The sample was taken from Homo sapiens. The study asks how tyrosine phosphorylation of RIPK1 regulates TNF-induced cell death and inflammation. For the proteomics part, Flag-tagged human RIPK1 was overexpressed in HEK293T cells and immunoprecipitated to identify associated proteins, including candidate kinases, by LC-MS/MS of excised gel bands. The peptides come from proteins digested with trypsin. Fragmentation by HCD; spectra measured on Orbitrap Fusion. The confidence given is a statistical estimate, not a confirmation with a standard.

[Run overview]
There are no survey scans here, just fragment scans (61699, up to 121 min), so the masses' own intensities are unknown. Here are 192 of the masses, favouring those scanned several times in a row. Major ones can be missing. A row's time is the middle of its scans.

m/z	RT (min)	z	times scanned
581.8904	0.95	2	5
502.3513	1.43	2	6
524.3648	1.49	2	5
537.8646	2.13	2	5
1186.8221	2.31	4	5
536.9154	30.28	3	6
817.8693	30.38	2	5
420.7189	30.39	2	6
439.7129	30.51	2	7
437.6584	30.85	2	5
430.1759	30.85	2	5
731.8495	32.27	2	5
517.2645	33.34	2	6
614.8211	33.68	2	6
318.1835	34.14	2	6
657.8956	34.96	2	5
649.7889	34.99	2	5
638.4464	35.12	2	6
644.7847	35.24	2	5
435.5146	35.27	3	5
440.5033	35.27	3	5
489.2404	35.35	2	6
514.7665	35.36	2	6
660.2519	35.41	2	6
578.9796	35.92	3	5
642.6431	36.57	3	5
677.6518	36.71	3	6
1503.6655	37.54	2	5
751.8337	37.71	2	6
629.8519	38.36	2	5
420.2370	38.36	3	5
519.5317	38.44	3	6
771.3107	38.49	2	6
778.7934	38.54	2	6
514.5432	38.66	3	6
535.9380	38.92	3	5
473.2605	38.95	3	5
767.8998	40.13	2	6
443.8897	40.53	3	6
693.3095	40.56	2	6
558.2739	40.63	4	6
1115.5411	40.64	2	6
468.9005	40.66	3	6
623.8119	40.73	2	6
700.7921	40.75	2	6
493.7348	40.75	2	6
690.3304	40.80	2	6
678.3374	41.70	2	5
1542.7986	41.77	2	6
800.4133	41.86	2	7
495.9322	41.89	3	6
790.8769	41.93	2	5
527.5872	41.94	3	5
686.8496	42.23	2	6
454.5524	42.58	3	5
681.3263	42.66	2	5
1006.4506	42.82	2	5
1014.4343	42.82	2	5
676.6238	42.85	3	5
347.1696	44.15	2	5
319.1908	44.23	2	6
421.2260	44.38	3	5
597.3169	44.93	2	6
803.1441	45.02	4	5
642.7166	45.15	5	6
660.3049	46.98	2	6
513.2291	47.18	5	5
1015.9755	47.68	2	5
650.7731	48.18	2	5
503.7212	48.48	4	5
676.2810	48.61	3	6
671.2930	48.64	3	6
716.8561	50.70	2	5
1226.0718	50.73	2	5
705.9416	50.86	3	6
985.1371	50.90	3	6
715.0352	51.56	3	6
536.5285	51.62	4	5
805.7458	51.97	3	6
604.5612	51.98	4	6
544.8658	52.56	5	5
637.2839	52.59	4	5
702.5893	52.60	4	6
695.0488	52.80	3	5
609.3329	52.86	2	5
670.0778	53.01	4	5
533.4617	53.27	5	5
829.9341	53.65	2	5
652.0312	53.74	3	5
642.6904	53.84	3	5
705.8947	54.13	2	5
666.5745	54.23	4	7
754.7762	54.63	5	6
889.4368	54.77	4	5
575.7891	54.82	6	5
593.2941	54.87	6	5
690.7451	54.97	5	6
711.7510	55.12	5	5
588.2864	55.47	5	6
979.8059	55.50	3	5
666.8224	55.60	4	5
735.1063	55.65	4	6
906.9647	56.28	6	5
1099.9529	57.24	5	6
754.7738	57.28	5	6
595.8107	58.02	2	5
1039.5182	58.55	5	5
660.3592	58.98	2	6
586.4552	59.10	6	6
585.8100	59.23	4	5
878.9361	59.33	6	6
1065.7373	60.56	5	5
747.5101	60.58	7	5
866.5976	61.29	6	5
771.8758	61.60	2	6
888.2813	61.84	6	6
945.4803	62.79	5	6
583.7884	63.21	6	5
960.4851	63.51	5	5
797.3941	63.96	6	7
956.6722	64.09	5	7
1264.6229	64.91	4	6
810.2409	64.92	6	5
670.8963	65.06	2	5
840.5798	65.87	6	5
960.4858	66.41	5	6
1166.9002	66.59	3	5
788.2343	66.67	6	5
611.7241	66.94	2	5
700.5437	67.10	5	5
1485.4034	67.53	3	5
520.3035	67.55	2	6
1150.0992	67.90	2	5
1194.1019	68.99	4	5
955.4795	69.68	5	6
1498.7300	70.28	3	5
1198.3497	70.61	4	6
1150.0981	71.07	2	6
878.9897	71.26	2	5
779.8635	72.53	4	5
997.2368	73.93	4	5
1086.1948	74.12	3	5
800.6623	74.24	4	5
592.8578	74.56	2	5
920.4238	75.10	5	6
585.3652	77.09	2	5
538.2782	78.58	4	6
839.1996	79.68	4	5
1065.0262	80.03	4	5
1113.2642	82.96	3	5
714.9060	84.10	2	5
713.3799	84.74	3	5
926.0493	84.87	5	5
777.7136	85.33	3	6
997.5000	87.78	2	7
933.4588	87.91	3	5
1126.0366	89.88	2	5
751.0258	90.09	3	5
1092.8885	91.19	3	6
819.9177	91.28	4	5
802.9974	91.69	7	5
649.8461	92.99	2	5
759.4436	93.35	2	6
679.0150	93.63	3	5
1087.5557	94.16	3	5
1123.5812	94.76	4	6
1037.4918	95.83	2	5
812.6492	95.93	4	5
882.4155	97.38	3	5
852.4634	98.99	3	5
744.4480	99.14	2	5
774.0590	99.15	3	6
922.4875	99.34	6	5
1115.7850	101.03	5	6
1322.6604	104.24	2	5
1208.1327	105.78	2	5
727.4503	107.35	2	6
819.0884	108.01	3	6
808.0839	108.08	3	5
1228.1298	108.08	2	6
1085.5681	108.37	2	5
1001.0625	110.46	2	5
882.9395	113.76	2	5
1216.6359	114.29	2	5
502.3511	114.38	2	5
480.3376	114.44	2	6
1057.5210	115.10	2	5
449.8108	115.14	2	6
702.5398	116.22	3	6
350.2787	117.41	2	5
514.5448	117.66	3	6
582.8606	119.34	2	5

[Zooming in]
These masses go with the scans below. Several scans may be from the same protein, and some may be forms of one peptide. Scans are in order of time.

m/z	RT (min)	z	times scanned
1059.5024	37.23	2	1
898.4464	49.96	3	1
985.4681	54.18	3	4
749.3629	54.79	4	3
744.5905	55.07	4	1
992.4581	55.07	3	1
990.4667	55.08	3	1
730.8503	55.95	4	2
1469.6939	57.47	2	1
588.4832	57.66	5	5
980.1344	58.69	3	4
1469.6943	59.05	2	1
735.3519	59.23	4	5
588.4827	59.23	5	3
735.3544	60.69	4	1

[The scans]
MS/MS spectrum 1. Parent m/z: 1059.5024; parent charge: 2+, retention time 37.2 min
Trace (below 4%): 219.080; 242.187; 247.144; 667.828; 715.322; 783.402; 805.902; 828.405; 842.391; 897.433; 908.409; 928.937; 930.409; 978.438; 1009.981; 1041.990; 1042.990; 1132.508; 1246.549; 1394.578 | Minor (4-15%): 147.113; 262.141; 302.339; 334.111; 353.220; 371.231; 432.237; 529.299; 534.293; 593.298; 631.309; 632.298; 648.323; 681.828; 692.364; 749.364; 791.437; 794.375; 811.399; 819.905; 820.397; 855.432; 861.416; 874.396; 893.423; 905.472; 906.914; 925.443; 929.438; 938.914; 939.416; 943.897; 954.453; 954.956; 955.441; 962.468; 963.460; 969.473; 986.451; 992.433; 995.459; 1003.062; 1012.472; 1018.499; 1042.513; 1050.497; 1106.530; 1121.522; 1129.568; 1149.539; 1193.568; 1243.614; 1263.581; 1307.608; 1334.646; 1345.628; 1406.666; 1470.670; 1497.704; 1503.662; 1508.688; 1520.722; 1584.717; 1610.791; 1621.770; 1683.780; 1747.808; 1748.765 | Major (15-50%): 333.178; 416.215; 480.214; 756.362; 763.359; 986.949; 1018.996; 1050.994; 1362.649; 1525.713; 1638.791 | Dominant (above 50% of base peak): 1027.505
Assignment: KLEYNYNSHNVYIM[Oxidation]ADK (almost certain)
Labelled peaks: 147.113 is y1 | 219.080 is int M[Oxidation]A | 242.187 is b2 | 262.141 is y2 | 333.178 is y3 | 334.111 is int M[Oxidation]AD | 353.220 is b3-H2O | 371.231 is b3 | 416.215 is y4-CH4SO | 480.214 is y4 | 529.299 is y5-CH4SO | 534.293 is b4 | 593.298 is y5 | 631.309 is b5-NH3 | 632.298 is b10^2 | 681.828 is b11^2 | 692.364 is y6-CH4SO | 756.362 is y6 | 763.359 is b12^2 | 783.402 is a6 | 791.437 is y7-CH4SO | 794.375 is b6-NH3 | 811.399 is b6 | 819.905 is b13^2 | 842.391 is y14-CH4SO^2 | 855.432 is y7 | 874.396 is y14^2 | 893.423 is b14^2 | 905.472 is y8-CH4SO | 906.914 is y15-CH4SO^2 | 925.443 is b7 | 928.937 is b15^2 | 929.438 is b15^2 isotope | 930.409 is y15-NH3^2 | 938.914 is y15^2 | 939.416 is y15^2 isotope | 963.460 is y16-CH4SO^2 | 969.473 is y8 | 986.451 is b16^2 | 986.949 is y16-NH3^2 | 995.459 is y16^2 | 1012.472 is b8 | 1027.505 is prec-CH4SO^2 | 1050.497 is prec-H2O^2 | 1050.994 is prec-NH3^2 | 1106.530 is y9 | 1129.568 is y10-CH4SO | 1132.508 is b9-NH3 | 1149.539 is b9 | 1193.568 is y10 | 1243.614 is y11-CH4SO | 1246.549 is b10-NH3 | 1263.581 is b10 | 1307.608 is y11 | 1334.646 is a11 | 1345.628 is b11-NH3 | 1362.649 is b11 | 1406.666 is y12-CH4SO | 1470.670 is y12 | 1508.688 is b12-NH3 | 1520.722 is y13-CH4SO | 1525.713 is b12 | 1584.717 is y13 | 1621.770 is b13-NH3 | 1638.791 is b13 | 1683.780 is y14-CH4SO

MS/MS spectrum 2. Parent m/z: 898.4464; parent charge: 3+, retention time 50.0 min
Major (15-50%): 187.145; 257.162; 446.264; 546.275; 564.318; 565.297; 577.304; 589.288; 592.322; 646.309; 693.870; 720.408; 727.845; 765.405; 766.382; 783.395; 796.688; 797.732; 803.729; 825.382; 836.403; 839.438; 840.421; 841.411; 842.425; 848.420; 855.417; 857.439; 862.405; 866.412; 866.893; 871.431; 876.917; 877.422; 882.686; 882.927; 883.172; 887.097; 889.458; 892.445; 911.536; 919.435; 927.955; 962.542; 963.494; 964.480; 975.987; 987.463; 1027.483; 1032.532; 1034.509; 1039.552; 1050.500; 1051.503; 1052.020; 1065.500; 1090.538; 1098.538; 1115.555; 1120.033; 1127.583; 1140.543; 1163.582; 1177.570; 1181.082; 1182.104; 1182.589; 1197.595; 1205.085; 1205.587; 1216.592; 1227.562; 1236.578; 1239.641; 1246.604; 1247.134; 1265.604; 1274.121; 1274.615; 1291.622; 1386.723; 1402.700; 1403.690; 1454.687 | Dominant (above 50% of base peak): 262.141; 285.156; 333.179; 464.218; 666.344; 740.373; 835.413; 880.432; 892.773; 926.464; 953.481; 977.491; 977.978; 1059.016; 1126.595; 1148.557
Relative to scan 1, this peptide measures about 575.33 Da heavier. Shared peaks include that scan's y2 and y3. Moved by the same mass, divided by the ion's charge: scan 1's b14^2 to 1181.082 (b20^2 here), b15^2 to 1216.592 (b21^2 here), b16^2 to 1274.121 (b22^2 here).
Assignment: GNILGHKLEYNYNSHNVYIMADK (almost certain)
Labelled peaks: 257.162 is a3 | 262.141 is y2 | 285.156 is b3 | 333.179 is y3 | 464.218 is y4 | 577.304 is y5 | 589.288 is y10^2 | 592.322 is b6 | 646.309 is y11^2 | 720.408 is b7 | 727.845 is y12^2 | 740.373 is y6 | 803.729 is y20^3 | 839.438 is y7 | 862.405 is b15-NH3^2 | 892.445 is prec-H2O^3 | 892.773 is prec-NH3^3 | 919.435 is b16-NH3^2 | 927.955 is b16^2 | 953.481 is y8 | 962.542 is b9 | 977.491 is b17^2 | 987.463 is y16^2 | 1050.500 is b18-NH3^2 | 1051.503 is y17^2 | 1059.016 is b18^2 | 1090.538 is y9 | 1115.555 is b19^2 | 1120.033 is y18^2 | 1148.557 is y19^2 | 1177.570 is y10 | 1181.082 is b20^2 | 1205.085 is y20^2 | 1205.587 is y20^2 isotope | 1216.592 is b21^2 | 1239.641 is b11 | 1265.604 is b22-NH3^2 | 1274.121 is b22^2 | 1274.615 is b22^2 isotope | 1291.622 is y11 | 1402.700 is b12 | 1454.687 is y12

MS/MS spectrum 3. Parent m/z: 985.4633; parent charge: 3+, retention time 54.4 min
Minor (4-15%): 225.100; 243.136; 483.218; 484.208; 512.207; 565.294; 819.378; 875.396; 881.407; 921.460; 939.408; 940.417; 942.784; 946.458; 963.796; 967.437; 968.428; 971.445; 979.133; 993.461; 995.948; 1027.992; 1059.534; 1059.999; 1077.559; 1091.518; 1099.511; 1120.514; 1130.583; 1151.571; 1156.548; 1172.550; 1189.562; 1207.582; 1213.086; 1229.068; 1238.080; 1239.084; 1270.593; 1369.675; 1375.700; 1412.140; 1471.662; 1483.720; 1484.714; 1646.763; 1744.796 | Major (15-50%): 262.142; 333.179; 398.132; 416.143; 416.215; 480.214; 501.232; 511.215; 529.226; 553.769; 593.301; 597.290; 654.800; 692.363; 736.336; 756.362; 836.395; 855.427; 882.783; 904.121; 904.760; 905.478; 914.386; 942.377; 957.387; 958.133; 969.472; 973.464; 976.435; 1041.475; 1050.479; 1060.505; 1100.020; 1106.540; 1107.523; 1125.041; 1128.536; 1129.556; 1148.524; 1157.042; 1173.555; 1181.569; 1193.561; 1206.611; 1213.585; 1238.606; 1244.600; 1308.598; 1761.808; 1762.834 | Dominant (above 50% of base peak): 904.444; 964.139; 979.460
Relative to scan 1, this peptide measures about 836.38 Da heavier. The peaks in common include that scan's y3, y4, y5, y6, y7, y8, y9 and y10. Shifted by that mass, divided by the ion's charge: scan 1's b7 to 1761.808 (b15 here), b10^2 to 1050.479 (b18^2 here), b11^2 to 1100.020 (b19^2 here), b13^2 to 1238.080 (b21^2 here).
Assignment: EDGNILGHKLEYNYN[Deamidated]SHNVYIM[Oxidation]ADK (almost certain)
Labelled peaks: 225.100 is int SH | 243.136 is int LE | 262.142 is y2 | 333.179 is y3 | 398.132 is b4-H2O | 416.143 is b4 | 416.215 is y4-CH4SO | 480.214 is y4 | 501.232 is a5 | 511.215 is b5-H2O | 512.207 is b5-NH3 | 529.226 is b5 | 553.769 is y9^2 | 593.301 is y5 | 597.290 is y10^2 | 654.800 is y11^2 | 692.363 is y6-CH4SO | 736.336 is y12^2 | 756.362 is y6 | 819.378 is b8-NH3 | 836.395 is b8 | 855.427 is y7 | 881.407 is b15^2 | 905.478 is y8-CH4SO | 939.408 is y15^2 | 946.458 is b9-H2O | 969.472 is y8 | 979.460 is prec-H2O^3 | 993.461 is b17^2 | 995.948 is y16^2 | 1027.992 is y17-CH4SO^2 | 1041.475 is b18-H2O^2 | 1050.479 is b18^2 | 1059.999 is y17^2 | 1060.505 is y17^2 isotope | 1077.559 is b10 | 1100.020 is b19^2 | 1106.540 is y9 | 1125.041 is y19-CH4SO^2 | 1128.536 is y18^2 | 1148.524 is y19-NH3^2 | 1157.042 is y19^2 | 1172.550 is b20-H2O^2 | 1193.561 is y10 | 1206.611 is b11 | 1213.585 is y20^2 | 1229.068 is b21-H2O^2 | 1238.080 is b21^2 | 1244.600 is y11-CH4SO | 1308.598 is y11 | 1369.675 is b12 | 1471.662 is y12 | 1483.720 is b13 | 1484.714 is b13 isotope | 1646.763 is b14 | 1744.796 is b15-NH3 | 1761.808 is b15

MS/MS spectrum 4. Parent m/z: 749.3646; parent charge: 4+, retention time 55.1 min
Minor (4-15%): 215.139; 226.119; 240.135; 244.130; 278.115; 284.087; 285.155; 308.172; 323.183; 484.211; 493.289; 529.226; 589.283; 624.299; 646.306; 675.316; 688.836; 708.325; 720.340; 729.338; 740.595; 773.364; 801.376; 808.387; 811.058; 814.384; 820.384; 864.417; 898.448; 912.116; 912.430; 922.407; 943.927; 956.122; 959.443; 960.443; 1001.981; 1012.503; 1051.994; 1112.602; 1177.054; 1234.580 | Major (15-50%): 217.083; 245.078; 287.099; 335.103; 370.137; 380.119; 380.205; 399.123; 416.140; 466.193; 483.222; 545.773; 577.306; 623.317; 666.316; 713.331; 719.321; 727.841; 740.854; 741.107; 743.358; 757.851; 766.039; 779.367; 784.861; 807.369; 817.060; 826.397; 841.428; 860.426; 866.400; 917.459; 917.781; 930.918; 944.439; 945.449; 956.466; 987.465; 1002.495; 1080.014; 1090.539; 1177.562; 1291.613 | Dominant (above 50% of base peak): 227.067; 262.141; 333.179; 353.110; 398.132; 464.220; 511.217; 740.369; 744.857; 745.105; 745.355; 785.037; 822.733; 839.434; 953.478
Against scan 2, the neutral mass is about 301.11 Da heavier. Shared peaks include scan 2's y8, y9, y10, y10^2, y11, y11^2, y12^2 and y16^2.
Assignment: EDGNILGHK[Carbamidomethyl]LEYNYNSHNVYIMADK (more likely than not) or EDGNILGH[Carbamidomethyl]KLEYNYNSHNVYIMADK (less likely)
Too few site-determining ions to place the modification firmly.
Labelled peaks (first sequence): 217.083 is a2 | 227.067 is b2-H2O | 244.130 is y2-H2O | 245.078 is b2 | 262.141 is y2 | 278.115 is int YN | 284.087 is b3-H2O | 285.155 is int GNI | 287.099 is int DGN | 308.172 is int LGH | 323.183 is int HK[Carbamidomethyl] | 333.179 is y3 | 380.205 is int GHK[Carbamidomethyl] | 398.132 is b4-H2O | 416.140 is b4 | 464.220 is y4 | 493.289 is int LGHK[Carbamidomethyl] | 511.217 is b5-H2O | 529.226 is b5 | 545.773 is y9^2 | 577.306 is y5 | 589.283 is y10^2 | 623.317 is b11-H2O^2 | 624.299 is b6-H2O | 646.306 is y11^2 | 719.321 is b18^3 | 720.340 is y17^3 | 727.841 is y12^2 | 740.369 is y6 | 744.857 is prec-H2O^4 | 745.105 is prec-NH3^4 | 745.355 is prec-NH3^4 isotope | 766.039 is y18^3 | 784.861 is y13^2 | 785.037 is y19^3 | 822.733 is y20^3 | 839.434 is y7 | 860.426 is y21^3 | 866.400 is y14^2 | 898.448 is y22^3 | 917.459 is y23^3 | 922.407 is y15-NH3^2 | 930.918 is y15^2 | 943.927 is b16-H2O^2 | 944.439 is b16-NH3^2 | 953.478 is y8 | 987.465 is y16^2 | 1080.014 is y17^2 | 1090.539 is y9 | 1177.054 is y19^2 | 1177.562 is y10 | 1291.613 is y11

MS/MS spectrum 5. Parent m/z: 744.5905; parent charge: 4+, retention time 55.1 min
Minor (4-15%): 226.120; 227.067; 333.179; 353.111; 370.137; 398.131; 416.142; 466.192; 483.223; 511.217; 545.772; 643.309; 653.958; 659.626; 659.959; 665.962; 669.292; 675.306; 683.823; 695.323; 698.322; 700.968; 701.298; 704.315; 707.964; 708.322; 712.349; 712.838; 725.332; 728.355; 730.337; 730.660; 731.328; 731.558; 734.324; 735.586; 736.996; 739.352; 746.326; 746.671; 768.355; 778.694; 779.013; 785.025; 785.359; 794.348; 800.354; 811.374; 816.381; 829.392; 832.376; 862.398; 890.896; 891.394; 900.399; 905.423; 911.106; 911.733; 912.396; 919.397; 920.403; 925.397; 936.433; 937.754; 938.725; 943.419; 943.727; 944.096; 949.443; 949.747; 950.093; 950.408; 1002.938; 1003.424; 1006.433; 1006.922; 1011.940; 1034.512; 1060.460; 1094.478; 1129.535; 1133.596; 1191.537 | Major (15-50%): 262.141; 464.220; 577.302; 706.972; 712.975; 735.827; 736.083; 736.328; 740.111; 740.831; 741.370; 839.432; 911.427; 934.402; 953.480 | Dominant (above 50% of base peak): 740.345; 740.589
Relative to scan 2, this peptide measures about 282.02 Da heavier. Shared peaks include scan 2's y2, y3, y4, y5, y7 and y8.
Assignment: EDGNILGHKLEYNYNSHNVYIMADK, carrying a calcium ion in place of two protons (+37.947 Da) at an undetermined site (highly likely)
Labelled peaks: 227.067 is b2-H2O | 262.141 is y2 | 333.179 is y3 | 398.131 is b4-H2O | 416.142 is b4 | 464.220 is y4 | 511.217 is b5-H2O | 545.772 is y9^2 | 577.302 is y5 | 704.315 is b12^2 | 712.975 is b18^3 | 740.345 is prec-NH3^4 | 778.694 is y19^3 | 800.354 is b20^3 | 816.381 is y20^3 | 839.432 is y7 | 890.896 is b15-H2O^2 | 891.394 is b15-H2O^2 isotope | 911.106 is y23^3 | 934.402 is b16-H2O^2 | 943.419 is b16^2 | 949.443 is y24^3 | 953.480 is y8 | 1002.938 is b17-H2O^2 | 1003.424 is b17-NH3^2 | 1006.433 is y16^2 | 1011.940 is b17^2 | 1060.460 is b18-NH3^2

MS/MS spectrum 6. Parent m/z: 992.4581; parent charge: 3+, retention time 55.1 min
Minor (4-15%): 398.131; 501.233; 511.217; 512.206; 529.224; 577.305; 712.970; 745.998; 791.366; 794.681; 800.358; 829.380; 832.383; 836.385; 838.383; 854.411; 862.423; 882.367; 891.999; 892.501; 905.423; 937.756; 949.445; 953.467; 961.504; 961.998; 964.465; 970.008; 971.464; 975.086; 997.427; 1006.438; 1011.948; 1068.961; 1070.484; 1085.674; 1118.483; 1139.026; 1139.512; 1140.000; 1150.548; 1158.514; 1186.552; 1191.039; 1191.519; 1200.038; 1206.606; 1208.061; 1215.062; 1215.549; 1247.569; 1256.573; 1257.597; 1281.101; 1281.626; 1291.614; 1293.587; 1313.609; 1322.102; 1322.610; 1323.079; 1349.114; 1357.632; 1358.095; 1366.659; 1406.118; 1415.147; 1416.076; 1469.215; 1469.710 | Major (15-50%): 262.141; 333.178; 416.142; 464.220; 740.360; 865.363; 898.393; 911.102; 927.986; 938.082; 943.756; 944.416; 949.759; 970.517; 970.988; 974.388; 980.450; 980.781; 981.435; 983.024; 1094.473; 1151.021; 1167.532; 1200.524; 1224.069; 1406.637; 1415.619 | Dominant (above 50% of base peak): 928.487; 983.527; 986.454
The same neutral mass as scan 5, in a different charge state and at about the same time. A modification may sit on another residue here, which would move the fragments between the two sites. Shared peaks include scan 5's y2, y3, y4, y5, y8, y16^2, y23^3 and y24^3.
Assignment: EDGNILGHKLEYNYNSHNVYIMADK and a potassium ion in place of a proton (+37.956 Da), position not fixed by the fragments (highly likely)
Labelled peaks: 262.141 is y2 | 333.178 is y3 | 398.131 is b4-H2O | 416.142 is b4 | 464.220 is y4 | 501.233 is a5 | 511.217 is b5-H2O | 512.206 is b5-NH3 | 529.224 is b5 | 577.305 is y5 | 740.360 is y6 | 836.385 is b8 | 911.102 is y23^3 | 949.445 is y24^3 | 953.467 is y8 | 986.454 is prec-H2O^3 | 997.427 is y16-H2O^2 | 1006.438 is y16^2 | 1011.948 is b17^2 | 1068.961 is b18^2 | 1070.484 is y17^2 | 1118.483 is b19^2 | 1139.026 is y18^2 | 1158.514 is y19-H2O^2 | 1167.532 is y19^2 | 1191.039 is b20-H2O^2 | 1191.519 is b20-NH3^2 | 1200.038 is b20^2 | 1215.062 is y20-H2O^2 | 1215.549 is y20-NH3^2 | 1224.069 is y20^2 | 1247.569 is b21-H2O^2 | 1256.573 is b21^2 | 1291.614 is y11 | 1322.102 is b22^2 | 1322.610 is b22^2 isotope | 1349.114 is b23-NH3^2 | 1357.632 is b23^2 | 1406.118 is b24-H2O^2 | 1415.147 is b24^2

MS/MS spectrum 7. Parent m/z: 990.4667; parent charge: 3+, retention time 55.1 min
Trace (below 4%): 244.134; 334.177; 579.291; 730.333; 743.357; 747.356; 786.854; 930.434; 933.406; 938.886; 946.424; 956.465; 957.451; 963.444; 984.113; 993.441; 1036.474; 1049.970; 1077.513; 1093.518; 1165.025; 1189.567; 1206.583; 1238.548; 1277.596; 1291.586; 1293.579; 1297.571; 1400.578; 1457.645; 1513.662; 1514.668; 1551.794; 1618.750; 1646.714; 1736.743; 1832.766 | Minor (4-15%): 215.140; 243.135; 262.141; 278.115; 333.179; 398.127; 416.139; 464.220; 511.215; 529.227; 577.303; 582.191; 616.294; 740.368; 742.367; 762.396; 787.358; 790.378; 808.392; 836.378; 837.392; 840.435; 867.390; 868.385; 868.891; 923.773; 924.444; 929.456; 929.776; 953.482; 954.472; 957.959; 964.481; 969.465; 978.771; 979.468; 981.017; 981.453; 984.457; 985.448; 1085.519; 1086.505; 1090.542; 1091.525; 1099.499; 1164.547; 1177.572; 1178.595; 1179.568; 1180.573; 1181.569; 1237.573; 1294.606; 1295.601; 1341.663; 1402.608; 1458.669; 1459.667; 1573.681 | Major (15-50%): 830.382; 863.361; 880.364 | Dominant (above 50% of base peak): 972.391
Assignment: none found

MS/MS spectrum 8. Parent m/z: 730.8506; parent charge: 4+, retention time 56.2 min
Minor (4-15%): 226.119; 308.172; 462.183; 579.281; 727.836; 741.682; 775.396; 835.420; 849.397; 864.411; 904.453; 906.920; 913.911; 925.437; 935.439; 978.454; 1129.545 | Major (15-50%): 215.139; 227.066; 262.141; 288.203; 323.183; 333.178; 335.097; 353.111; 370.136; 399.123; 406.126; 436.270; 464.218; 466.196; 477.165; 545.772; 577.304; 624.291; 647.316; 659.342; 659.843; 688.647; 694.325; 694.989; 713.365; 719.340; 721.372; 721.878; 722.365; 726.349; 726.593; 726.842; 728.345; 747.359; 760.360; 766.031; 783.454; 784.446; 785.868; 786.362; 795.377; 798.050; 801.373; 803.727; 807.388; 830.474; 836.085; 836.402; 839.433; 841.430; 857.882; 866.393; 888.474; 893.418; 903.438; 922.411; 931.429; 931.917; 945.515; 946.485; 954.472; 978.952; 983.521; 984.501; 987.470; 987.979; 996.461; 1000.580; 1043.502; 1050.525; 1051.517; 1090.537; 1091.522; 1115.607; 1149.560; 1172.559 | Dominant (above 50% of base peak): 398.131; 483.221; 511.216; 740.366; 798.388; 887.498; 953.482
Assignment: no reliable match

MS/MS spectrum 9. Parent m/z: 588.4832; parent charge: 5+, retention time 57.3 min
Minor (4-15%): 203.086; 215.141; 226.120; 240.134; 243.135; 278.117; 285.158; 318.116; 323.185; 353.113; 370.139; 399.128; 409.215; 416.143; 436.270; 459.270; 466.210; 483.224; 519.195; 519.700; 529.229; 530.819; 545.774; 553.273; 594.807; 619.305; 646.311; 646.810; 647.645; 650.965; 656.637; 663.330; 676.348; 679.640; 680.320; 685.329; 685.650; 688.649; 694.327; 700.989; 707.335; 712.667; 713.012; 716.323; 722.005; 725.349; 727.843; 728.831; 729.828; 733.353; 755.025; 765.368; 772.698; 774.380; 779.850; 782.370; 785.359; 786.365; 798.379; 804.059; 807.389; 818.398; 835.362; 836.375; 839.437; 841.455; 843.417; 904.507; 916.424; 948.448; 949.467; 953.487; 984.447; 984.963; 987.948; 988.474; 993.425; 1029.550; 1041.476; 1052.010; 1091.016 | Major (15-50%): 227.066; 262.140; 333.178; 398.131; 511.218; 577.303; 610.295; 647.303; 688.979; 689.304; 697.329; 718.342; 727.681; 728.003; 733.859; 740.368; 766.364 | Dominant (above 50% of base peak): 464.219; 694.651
Against scan 3, this peptide measures about 15.99 Da lighter. The peaks in common include that scan's b4, b5, y2 and y3. Shifted by that mass: that scan's y4 to 464.219, y5 to 577.303, y6 to 740.368, y7 to 839.437, y8 to 953.487.
Assignment: EDGNILGHKLEYN[Deamidated]YNSHNVYIMADK (highly likely) or EDGNILGHKLEYNYN[Deamidated]SHNVYIMADK (less likely)
Too few site-determining ions to place the modification firmly.
Labelled peaks (first sequence): 203.086 is int MA | 215.141 is int LE-CO | 227.066 is b2-H2O | 243.135 is int LE | 262.140 is y2 | 278.117 is int YN | 285.158 is int GNI | 318.116 is int MAD | 323.185 is int GHK | 333.178 is y3 | 398.131 is b4-H2O | 416.143 is b4 | 436.270 is int LGHK | 464.219 is y4 | 511.218 is b5-H2O | 529.229 is b5 | 545.774 is y9^2 | 577.303 is y5 | 594.807 is b11-H2O^2 | 646.311 is y11^2 | 727.843 is y12^2 | 733.859 is b13-H2O^2 | 740.368 is y6 | 766.364 is y19^3 | 785.359 is y13^2 | 804.059 is y20^3 | 839.437 is y7 | 916.424 is b16-NH3^2 | 953.487 is y8 | 984.447 is b17-H2O^2 | 987.948 is y16^2 | 1041.476 is b18-H2O^2 | 1052.010 is y17^2 | 1091.016 is b19-H2O^2

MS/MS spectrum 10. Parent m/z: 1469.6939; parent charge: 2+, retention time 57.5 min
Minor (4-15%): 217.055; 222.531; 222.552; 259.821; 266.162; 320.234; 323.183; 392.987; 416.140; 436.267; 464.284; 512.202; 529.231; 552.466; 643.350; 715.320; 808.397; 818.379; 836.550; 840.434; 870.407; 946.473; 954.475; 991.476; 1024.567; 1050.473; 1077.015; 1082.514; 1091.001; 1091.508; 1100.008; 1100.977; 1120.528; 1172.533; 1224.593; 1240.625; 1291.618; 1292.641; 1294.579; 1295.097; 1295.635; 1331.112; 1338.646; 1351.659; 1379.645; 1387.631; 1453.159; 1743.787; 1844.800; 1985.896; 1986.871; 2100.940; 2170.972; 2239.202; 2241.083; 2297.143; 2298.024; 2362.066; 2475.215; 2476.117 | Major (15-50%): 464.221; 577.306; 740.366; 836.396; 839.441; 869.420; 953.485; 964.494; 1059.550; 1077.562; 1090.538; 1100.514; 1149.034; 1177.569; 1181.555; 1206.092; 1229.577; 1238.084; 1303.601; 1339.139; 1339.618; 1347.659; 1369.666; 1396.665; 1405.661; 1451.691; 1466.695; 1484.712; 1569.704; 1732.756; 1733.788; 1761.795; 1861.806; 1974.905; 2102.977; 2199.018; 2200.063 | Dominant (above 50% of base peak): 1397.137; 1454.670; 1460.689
The same neutral mass as scan 9, at another charge and at about the same time. The peaks in common include that scan's b4, b5, y4, y5, y6, y7 and y8.
Assignment: EDGNILGHKLEYN[Deamidated]YNSHNVYIMADK (almost certain)
Labelled peaks: 266.162 is int HK | 323.183 is int GHK | 416.140 is b4 | 436.267 is int LGHK | 464.221 is y4 | 512.202 is b5-NH3 | 529.231 is b5 | 577.306 is y5 | 740.366 is y6 | 808.397 is a8 | 818.379 is b8-H2O | 836.396 is b8 | 839.441 is y7 | 946.473 is b9-H2O | 953.485 is y8 | 964.494 is b9 | 1050.473 is b18^2 | 1059.550 is b10-H2O | 1077.562 is b10 | 1090.538 is y9 | 1091.001 is b19-H2O^2 | 1091.508 is b19-NH3^2 | 1100.008 is b19^2 | 1100.514 is b19^2 isotope | 1120.528 is y18^2 | 1149.034 is y19^2 | 1172.533 is b20-H2O^2 | 1177.569 is y10 | 1181.555 is b20^2 | 1229.577 is b21-NH3^2 | 1238.084 is b21^2 | 1291.618 is y11 | 1294.579 is b22-H2O^2 | 1295.097 is b22-NH3^2 | 1303.601 is b22^2 | 1338.646 is y23-H2O^2 | 1339.139 is b23^2 | 1347.659 is y23^2 | 1351.659 is b12-H2O | 1369.666 is b12 | 1387.631 is b24-H2O^2 | 1396.665 is y24-NH3^2 | 1454.670 is y12 | 1460.689 is prec-H2O^2 | 1466.695 is b13-H2O | 1484.712 is b13 | 1569.704 is y13 | 1732.756 is y14 | 1743.787 is b15-H2O | 1761.795 is b15 | 1844.800 is y15-NH3 | 1861.806 is y15 | 1974.905 is y16 | 1985.896 is b17 | 2102.977 is y17 | 2199.018 is b19 | 2362.066 is b20

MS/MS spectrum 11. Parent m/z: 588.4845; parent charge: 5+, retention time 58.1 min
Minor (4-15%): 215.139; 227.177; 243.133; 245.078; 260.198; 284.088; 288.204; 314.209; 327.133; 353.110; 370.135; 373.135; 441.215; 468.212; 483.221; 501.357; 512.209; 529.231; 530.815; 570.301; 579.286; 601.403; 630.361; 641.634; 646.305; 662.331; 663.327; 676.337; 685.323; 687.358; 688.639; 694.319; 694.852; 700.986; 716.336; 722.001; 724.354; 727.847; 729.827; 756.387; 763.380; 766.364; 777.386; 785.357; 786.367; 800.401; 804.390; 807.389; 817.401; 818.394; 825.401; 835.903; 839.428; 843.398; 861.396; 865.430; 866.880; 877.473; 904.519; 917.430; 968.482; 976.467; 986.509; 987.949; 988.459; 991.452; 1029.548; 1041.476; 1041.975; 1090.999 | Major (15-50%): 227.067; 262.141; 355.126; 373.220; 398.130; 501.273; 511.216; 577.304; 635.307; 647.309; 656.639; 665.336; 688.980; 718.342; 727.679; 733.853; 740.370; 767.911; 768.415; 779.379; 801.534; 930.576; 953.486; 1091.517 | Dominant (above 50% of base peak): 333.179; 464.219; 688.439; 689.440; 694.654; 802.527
The same precursor as scan 9. Recurring here: that scan's y6, y7, y8, y11^2, y12^2, y13^2, y16^2 and y19^3.
Assignment: EDGNILGHKLEYN[Deamidated]YNSHNVYIMADK (highly likely) or EDGNILGHKLEYNYN[Deamidated]SHNVYIMADK (less likely)
Too few site-determining ions to place the modification firmly.
Labelled peaks (first sequence): 227.067 is b2-H2O | 245.078 is b2 | 262.141 is y2 | 284.088 is b3-H2O | 333.179 is y3 | 398.130 is b4-H2O | 464.219 is y4 | 511.216 is b5-H2O | 512.209 is b5-NH3 | 529.231 is b5 | 577.304 is y5 | 646.305 is y11^2 | 676.337 is b12-H2O^2 | 727.847 is y12^2 | 733.853 is b13-H2O^2 | 740.370 is y6 | 766.364 is y19^3 | 785.357 is y13^2 | 818.394 is b8-H2O | 839.428 is y7 | 866.880 is y14^2 | 953.486 is y8 | 987.949 is y16^2 | 988.459 is y16^2 isotope | 1041.476 is b18-H2O^2 | 1041.975 is b18-NH3^2 | 1090.999 is b19-H2O^2 | 1091.517 is b19-NH3^2

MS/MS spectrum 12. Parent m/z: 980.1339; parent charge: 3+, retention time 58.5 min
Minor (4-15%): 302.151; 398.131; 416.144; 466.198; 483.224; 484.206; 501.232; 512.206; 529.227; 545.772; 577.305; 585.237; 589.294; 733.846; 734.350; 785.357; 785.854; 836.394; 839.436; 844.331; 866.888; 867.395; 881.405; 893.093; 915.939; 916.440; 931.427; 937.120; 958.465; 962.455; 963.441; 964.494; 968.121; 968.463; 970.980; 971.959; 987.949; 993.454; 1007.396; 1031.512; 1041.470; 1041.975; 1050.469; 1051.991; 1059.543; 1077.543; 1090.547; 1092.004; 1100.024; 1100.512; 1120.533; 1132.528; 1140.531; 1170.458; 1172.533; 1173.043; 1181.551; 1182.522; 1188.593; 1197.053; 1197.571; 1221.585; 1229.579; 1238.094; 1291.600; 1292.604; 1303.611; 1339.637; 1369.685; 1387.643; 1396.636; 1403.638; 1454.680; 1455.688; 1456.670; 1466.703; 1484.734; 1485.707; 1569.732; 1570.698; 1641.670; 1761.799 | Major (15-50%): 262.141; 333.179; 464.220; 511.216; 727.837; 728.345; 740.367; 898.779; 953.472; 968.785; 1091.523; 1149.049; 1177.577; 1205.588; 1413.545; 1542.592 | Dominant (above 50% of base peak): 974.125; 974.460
The same neutral mass as scan 9, in a different charge state. Shared peaks include that scan's y6, y7, y8, y9^2, y12^2, y13^2, y16^2 and y17^2.
Assignment: EDGNILGHKLEYN[Deamidated]YNSHNVYIMADK (more likely than not) or EDGNILGHKLEYNYN[Deamidated]SHNVYIMADK (less likely)
Too few site-determining ions to place the modification firmly.
Labelled peaks (first sequence): 262.141 is y2 | 333.179 is y3 | 398.131 is b4-H2O | 416.144 is b4 | 464.220 is y4 | 501.232 is a5 | 511.216 is b5-H2O | 512.206 is b5-NH3 | 529.227 is b5 | 545.772 is y9^2 | 577.305 is y5 | 589.294 is y10^2 | 727.837 is y12^2 | 728.345 is y12^2 isotope | 733.846 is b13-H2O^2 | 734.350 is b13-NH3^2 | 740.367 is y6 | 785.357 is y13^2 | 785.854 is y13^2 isotope | 836.394 is b8 | 839.436 is y7 | 866.888 is y14^2 | 867.395 is y14^2 isotope | 881.405 is b15^2 | 898.779 is y23^3 | 937.120 is y24^3 | 953.472 is y8 | 964.494 is b9 | 974.125 is prec-H2O^3 | 974.460 is prec-NH3^3 | 987.949 is y16^2 | 993.454 is b17^2 | 1041.470 is b18-H2O^2 | 1041.975 is b18-NH3^2 | 1050.469 is b18^2 | 1051.991 is y17^2 | 1059.543 is b10-H2O | 1090.547 is y9 | 1100.024 is b19^2 | 1120.533 is y18^2 | 1140.531 is y19-NH3^2 | 1149.049 is y19^2 | 1172.533 is b20-H2O^2 | 1173.043 is b20-NH3^2 | 1177.577 is y10 | 1181.551 is b20^2 | 1188.593 is b11-H2O | 1197.053 is y20-NH3^2 | 1205.588 is y20^2 | 1229.579 is b21-NH3^2 | 1238.094 is b21^2 | 1291.600 is y11 | 1292.604 is y11 isotope | 1303.611 is b22^2 | 1369.685 is b12 | 1387.643 is b24-H2O^2 | 1396.636 is b24^2 | 1454.680 is y12 | 1455.688 is y12 isotope | 1466.703 is b13-H2O | 1761.799 is b15

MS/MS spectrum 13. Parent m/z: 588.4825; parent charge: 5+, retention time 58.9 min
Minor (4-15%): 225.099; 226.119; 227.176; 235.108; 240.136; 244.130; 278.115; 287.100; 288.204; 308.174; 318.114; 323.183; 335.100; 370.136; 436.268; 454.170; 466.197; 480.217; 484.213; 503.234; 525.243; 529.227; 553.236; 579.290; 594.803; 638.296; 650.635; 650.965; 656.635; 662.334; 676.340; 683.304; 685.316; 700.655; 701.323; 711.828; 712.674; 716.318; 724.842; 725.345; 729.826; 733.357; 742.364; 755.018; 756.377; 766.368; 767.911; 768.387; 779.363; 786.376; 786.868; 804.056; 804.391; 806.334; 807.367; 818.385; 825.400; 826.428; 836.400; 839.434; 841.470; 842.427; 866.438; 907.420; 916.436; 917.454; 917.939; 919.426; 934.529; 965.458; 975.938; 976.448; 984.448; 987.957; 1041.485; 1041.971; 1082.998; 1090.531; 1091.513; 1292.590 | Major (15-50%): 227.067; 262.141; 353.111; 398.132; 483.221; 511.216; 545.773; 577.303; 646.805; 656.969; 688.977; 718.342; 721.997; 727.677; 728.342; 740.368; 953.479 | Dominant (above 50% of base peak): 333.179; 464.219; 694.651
The same neutral mass as scan 10, at another charge. A modification may sit on another residue here, which would move the fragments between the two sites. The peaks in common include that scan's b5, b8, y4, y5, y6, y7, y8 and y9.
Assignment: EDGNILGHKLEYNYN[Deamidated]SHNVYIMADK (highly likely)
Labelled peaks: 225.099 is int SH | 227.067 is b2-H2O | 227.176 is int IL | 244.130 is y2-H2O | 262.141 is y2 | 278.115 is int YN | 287.100 is int DGN | 308.174 is int LGH | 318.114 is int MAD | 323.183 is int GHK | 333.179 is y3 | 398.132 is b4-H2O | 436.268 is int LGHK | 454.170 is int N[Deamidated]SHN | 464.219 is y4 | 511.216 is b5-H2O | 529.227 is b5 | 545.773 is y9^2 | 577.303 is y5 | 594.803 is b11-H2O^2 | 638.296 is y11-NH3^2 | 646.805 is y11^2 | 676.340 is b12-H2O^2 | 700.655 is b18^3 | 728.342 is y12^2 | 733.357 is b13-H2O^2 | 740.368 is y6 | 742.364 is b13^2 | 766.368 is y19^3 | 804.056 is y20^3 | 804.391 is y20^3 isotope | 818.385 is b8-H2O | 836.400 is b8 | 839.434 is y7 | 953.479 is y8 | 984.448 is b17-H2O^2 | 987.957 is y16^2 | 1041.485 is b18-H2O^2 | 1041.971 is b18-NH3^2 | 1090.531 is y9 | 1292.590 is y11

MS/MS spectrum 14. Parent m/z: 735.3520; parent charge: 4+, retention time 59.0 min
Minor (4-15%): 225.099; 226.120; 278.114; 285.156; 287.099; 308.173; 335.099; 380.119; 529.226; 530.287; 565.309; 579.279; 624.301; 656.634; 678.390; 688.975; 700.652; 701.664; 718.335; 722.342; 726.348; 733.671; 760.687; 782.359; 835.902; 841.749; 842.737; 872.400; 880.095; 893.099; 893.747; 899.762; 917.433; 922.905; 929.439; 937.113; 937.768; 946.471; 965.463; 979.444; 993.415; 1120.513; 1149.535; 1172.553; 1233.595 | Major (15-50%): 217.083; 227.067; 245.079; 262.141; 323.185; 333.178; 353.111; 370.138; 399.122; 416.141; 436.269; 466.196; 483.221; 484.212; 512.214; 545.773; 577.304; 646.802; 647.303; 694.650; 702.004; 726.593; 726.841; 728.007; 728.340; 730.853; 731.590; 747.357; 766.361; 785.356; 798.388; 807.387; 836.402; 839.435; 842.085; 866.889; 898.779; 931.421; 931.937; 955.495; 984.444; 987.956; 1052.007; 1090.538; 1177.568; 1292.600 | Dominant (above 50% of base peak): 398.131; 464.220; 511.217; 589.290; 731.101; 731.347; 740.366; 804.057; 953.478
Same neutral mass as scan 9, at another charge, but 2 min later. A modification may sit on another residue here, which would move the fragments between the two sites. Recurring here: scan 9's y7, y8, y9^2, y13^2, y16^2, y17^2, y19^3 and y20^3.
Assignment: EDGNILGHKLEYNYN[Deamidated]SHNVYIMADK (almost certain)
Labelled peaks: 217.083 is a2 | 225.099 is int SH | 227.067 is b2-H2O | 245.079 is b2 | 262.141 is y2 | 278.114 is int YN | 285.156 is int GNI | 287.099 is int DGN | 308.173 is int LGH | 323.185 is int GHK | 333.178 is y3 | 398.131 is b4-H2O | 399.122 is b4-NH3 | 416.141 is b4 | 436.269 is int LGHK | 464.220 is y4 | 511.217 is b5-H2O | 529.226 is b5 | 530.287 is b10-H2O^2 | 545.773 is y9^2 | 577.304 is y5 | 589.290 is y10^2 | 624.301 is b6-H2O | 646.802 is y11^2 | 700.652 is b18^3 | 701.664 is y17^3 | 702.004 is y17^3 isotope | 728.340 is y12^2 | 730.853 is prec-H2O^4 | 731.101 is prec-NH3^4 | 731.347 is prec-NH3^4 isotope | 733.671 is b19^3 | 740.366 is y6 | 747.357 is y18^3 | 766.361 is y19^3 | 785.356 is y13^2 | 804.057 is y20^3 | 836.402 is b8 | 839.435 is y7 | 841.749 is y21^3 | 842.085 is y21^3 isotope | 866.889 is y14^2 | 872.400 is b15-H2O^2 | 893.099 is b23^3 | 898.779 is y23^3 | 922.905 is y15-NH3^2 | 931.421 is y15^2 | 937.113 is y24^3 | 946.471 is b9-H2O | 953.478 is y8 | 979.444 is y16-NH3^2 | 984.444 is b17-H2O^2 | 987.956 is y16^2 | 1052.007 is y17^2 | 1090.538 is y9 | 1120.513 is y18^2 | 1172.553 is b20-H2O^2 | 1177.568 is y10 | 1292.600 is y11

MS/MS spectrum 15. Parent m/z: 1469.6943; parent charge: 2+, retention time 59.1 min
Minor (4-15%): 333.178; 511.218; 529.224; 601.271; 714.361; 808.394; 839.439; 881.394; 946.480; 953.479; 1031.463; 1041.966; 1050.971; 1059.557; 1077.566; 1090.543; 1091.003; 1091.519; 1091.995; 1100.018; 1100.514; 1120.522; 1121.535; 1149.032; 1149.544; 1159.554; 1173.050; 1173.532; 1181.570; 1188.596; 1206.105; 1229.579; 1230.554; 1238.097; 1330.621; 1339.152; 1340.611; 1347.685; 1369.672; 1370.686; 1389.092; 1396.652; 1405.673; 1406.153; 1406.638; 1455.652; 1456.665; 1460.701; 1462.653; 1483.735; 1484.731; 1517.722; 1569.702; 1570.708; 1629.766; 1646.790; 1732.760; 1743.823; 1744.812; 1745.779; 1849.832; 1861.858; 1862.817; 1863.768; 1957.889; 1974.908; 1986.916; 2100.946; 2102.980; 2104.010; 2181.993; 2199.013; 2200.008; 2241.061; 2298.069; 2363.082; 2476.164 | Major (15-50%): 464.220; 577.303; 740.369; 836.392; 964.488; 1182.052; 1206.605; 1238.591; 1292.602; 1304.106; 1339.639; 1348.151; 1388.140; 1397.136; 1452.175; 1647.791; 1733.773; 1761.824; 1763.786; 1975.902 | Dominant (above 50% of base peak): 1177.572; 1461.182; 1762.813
The same precursor as scan 10, but 2 min later. A modification may sit on another residue here, which would move the fragments between the two sites. Shared peaks include that scan's y9, y10, y13, y14, y16, y17, y18^2 and y19^2.
Assignment: EDGNILGHKLEYNYN[Deamidated]SHNVYIMADK (almost certain)
Labelled peaks: 333.178 is y3 | 464.220 is y4 | 511.218 is b5-H2O | 529.224 is b5 | 577.303 is y5 | 740.369 is y6 | 808.394 is a8 | 836.392 is b8 | 839.439 is y7 | 881.394 is b15^2 | 946.480 is b9-H2O | 953.479 is y8 | 964.488 is b9 | 1041.966 is b18-NH3^2 | 1059.557 is b10-H2O | 1077.566 is b10 | 1090.543 is y9 | 1091.003 is b19-H2O^2 | 1100.018 is b19^2 | 1100.514 is b19^2 isotope | 1120.522 is y18^2 | 1149.032 is y19^2 | 1159.554 is y10-H2O | 1173.050 is b20-NH3^2 | 1177.572 is y10 | 1188.596 is b11-H2O | 1206.605 is b11 | 1229.579 is b21-NH3^2 | 1238.097 is b21^2 | 1292.602 is y11 | 1330.621 is b23-NH3^2 | 1339.152 is y23-NH3^2 | 1369.672 is b12 | 1370.686 is b12 isotope | 1388.140 is b24-NH3^2 | 1396.652 is b24^2 | 1455.652 is y12 | 1456.665 is y12 isotope | 1460.701 is prec-H2O^2 | 1461.182 is prec-NH3^2 | 1483.735 is b13 | 1484.731 is b13 isotope | 1569.702 is y13 | 1570.708 is y13 isotope | 1629.766 is b14-NH3 | 1646.790 is b14 | 1647.791 is b14 isotope | 1732.760 is y14 | 1733.773 is y14 isotope | 1743.823 is b15-H2O | 1744.812 is b15-NH3 | 1761.824 is b15 | 1762.813 is b15 isotope | 1957.889 is y16-NH3 | 1974.908 is y16 | 1975.902 is y16 isotope | 2102.980 is y17 | 2181.993 is b19-NH3 | 2199.013 is b19 | 2200.008 is b19 isotope

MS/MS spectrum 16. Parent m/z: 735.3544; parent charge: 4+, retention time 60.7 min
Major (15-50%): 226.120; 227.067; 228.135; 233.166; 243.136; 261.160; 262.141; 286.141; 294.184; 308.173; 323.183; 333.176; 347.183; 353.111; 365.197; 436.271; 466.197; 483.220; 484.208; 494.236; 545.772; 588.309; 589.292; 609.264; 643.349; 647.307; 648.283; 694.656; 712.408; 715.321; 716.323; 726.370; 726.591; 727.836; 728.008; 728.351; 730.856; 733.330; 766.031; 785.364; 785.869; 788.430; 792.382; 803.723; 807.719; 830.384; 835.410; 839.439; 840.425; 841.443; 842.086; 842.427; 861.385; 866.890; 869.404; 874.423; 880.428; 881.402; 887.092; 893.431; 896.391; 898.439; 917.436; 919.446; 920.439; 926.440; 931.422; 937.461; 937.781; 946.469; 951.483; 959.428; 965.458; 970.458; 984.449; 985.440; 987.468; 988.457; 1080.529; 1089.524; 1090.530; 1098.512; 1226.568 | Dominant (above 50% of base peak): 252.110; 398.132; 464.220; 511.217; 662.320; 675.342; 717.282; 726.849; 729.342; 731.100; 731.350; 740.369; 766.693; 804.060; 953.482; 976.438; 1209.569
Same neutral mass as scan 11, at another charge, but 3 min later. Shared peaks include that scan's y3, y4, y6, y7, y8, y12^2, y13^2 and y14^2.
Assignment: EDGNILGHKLEYN[Deamidated]YNSHNVYIMADK (more likely than not) or EDGNILGHKLEYNYN[Deamidated]SHNVYIMADK (less likely) or EDGNILGHKLEYNYNSHNVYIMADK at M+1 (less likely)
Labelled peaks (first sequence): 227.067 is b2-H2O | 262.141 is y2 | 308.173 is int LGH | 323.183 is int GHK | 333.176 is y3 | 398.132 is b4-H2O | 436.271 is int LGHK | 464.220 is y4 | 511.217 is b5-H2O | 545.772 is y9^2 | 589.292 is y10^2 | 727.836 is y12^2 | 730.856 is prec-H2O^4 | 731.100 is prec-NH3^4 | 731.350 is prec-NH3^4 isotope | 740.369 is y6 | 785.364 is y13^2 | 785.869 is y13^2 isotope | 804.060 is y20^3 | 839.439 is y7 | 866.890 is y14^2 | 869.404 is b22^3 | 881.402 is b15^2 | 931.422 is y15^2 | 946.469 is b9-H2O | 953.482 is y8 | 984.449 is b17-H2O^2 | 1090.530 is y9

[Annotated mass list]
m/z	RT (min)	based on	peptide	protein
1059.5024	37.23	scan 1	KLEYNYNSHNVYIM[Oxidation]ADK	GFP
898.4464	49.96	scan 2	GNILGHKLEYNYNSHNVYIMADK	GFP
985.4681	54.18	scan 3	EDGNILGHKLEYNYN[Deamidated]SHNVYIM[Oxidation]ADK	GFP
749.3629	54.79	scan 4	EDGNILGHK[Carbamidomethyl]LEYNYNSHNVYIMADK (site uncertain)	GFP
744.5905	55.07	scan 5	EDGNILGHKLEYNYNSHNVYIMADK with a calcium ion in place of two protons (+37.947 Da); the site is not settled	GFP
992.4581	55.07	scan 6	EDGNILGHKLEYNYNSHNVYIMADK with a potassium ion in place of a proton (+37.956 Da); the site is not settled	GFP
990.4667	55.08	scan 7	no label	-
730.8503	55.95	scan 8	no label	-
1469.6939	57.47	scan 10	EDGNILGHKLEYN[Deamidated]YNSHNVYIMADK	GFP
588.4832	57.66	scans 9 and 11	EDGNILGHKLEYN[Deamidated]YNSHNVYIMADK (site uncertain)	GFP
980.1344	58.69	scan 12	EDGNILGHKLEYN[Deamidated]YNSHNVYIMADK (site uncertain)	GFP
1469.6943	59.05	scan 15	EDGNILGHKLEYNYN[Deamidated]SHNVYIMADK	GFP
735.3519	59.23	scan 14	EDGNILGHKLEYNYN[Deamidated]SHNVYIMADK	GFP
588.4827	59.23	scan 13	EDGNILGHKLEYNYN[Deamidated]SHNVYIMADK	GFP
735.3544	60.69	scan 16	EDGNILGHKLEYN[Deamidated]YNSHNVYIMADK (modification uncertain)	GFP

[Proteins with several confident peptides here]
- Scans 1, 2, 3, 4, 5, 6, 9, 10, 11, 12, 13, 14, 15 and 16: 3 peptides of Green fluorescent protein (GFP, P42212, Aequorea victoria). These scans cover residues 132-156 of its 238 residues.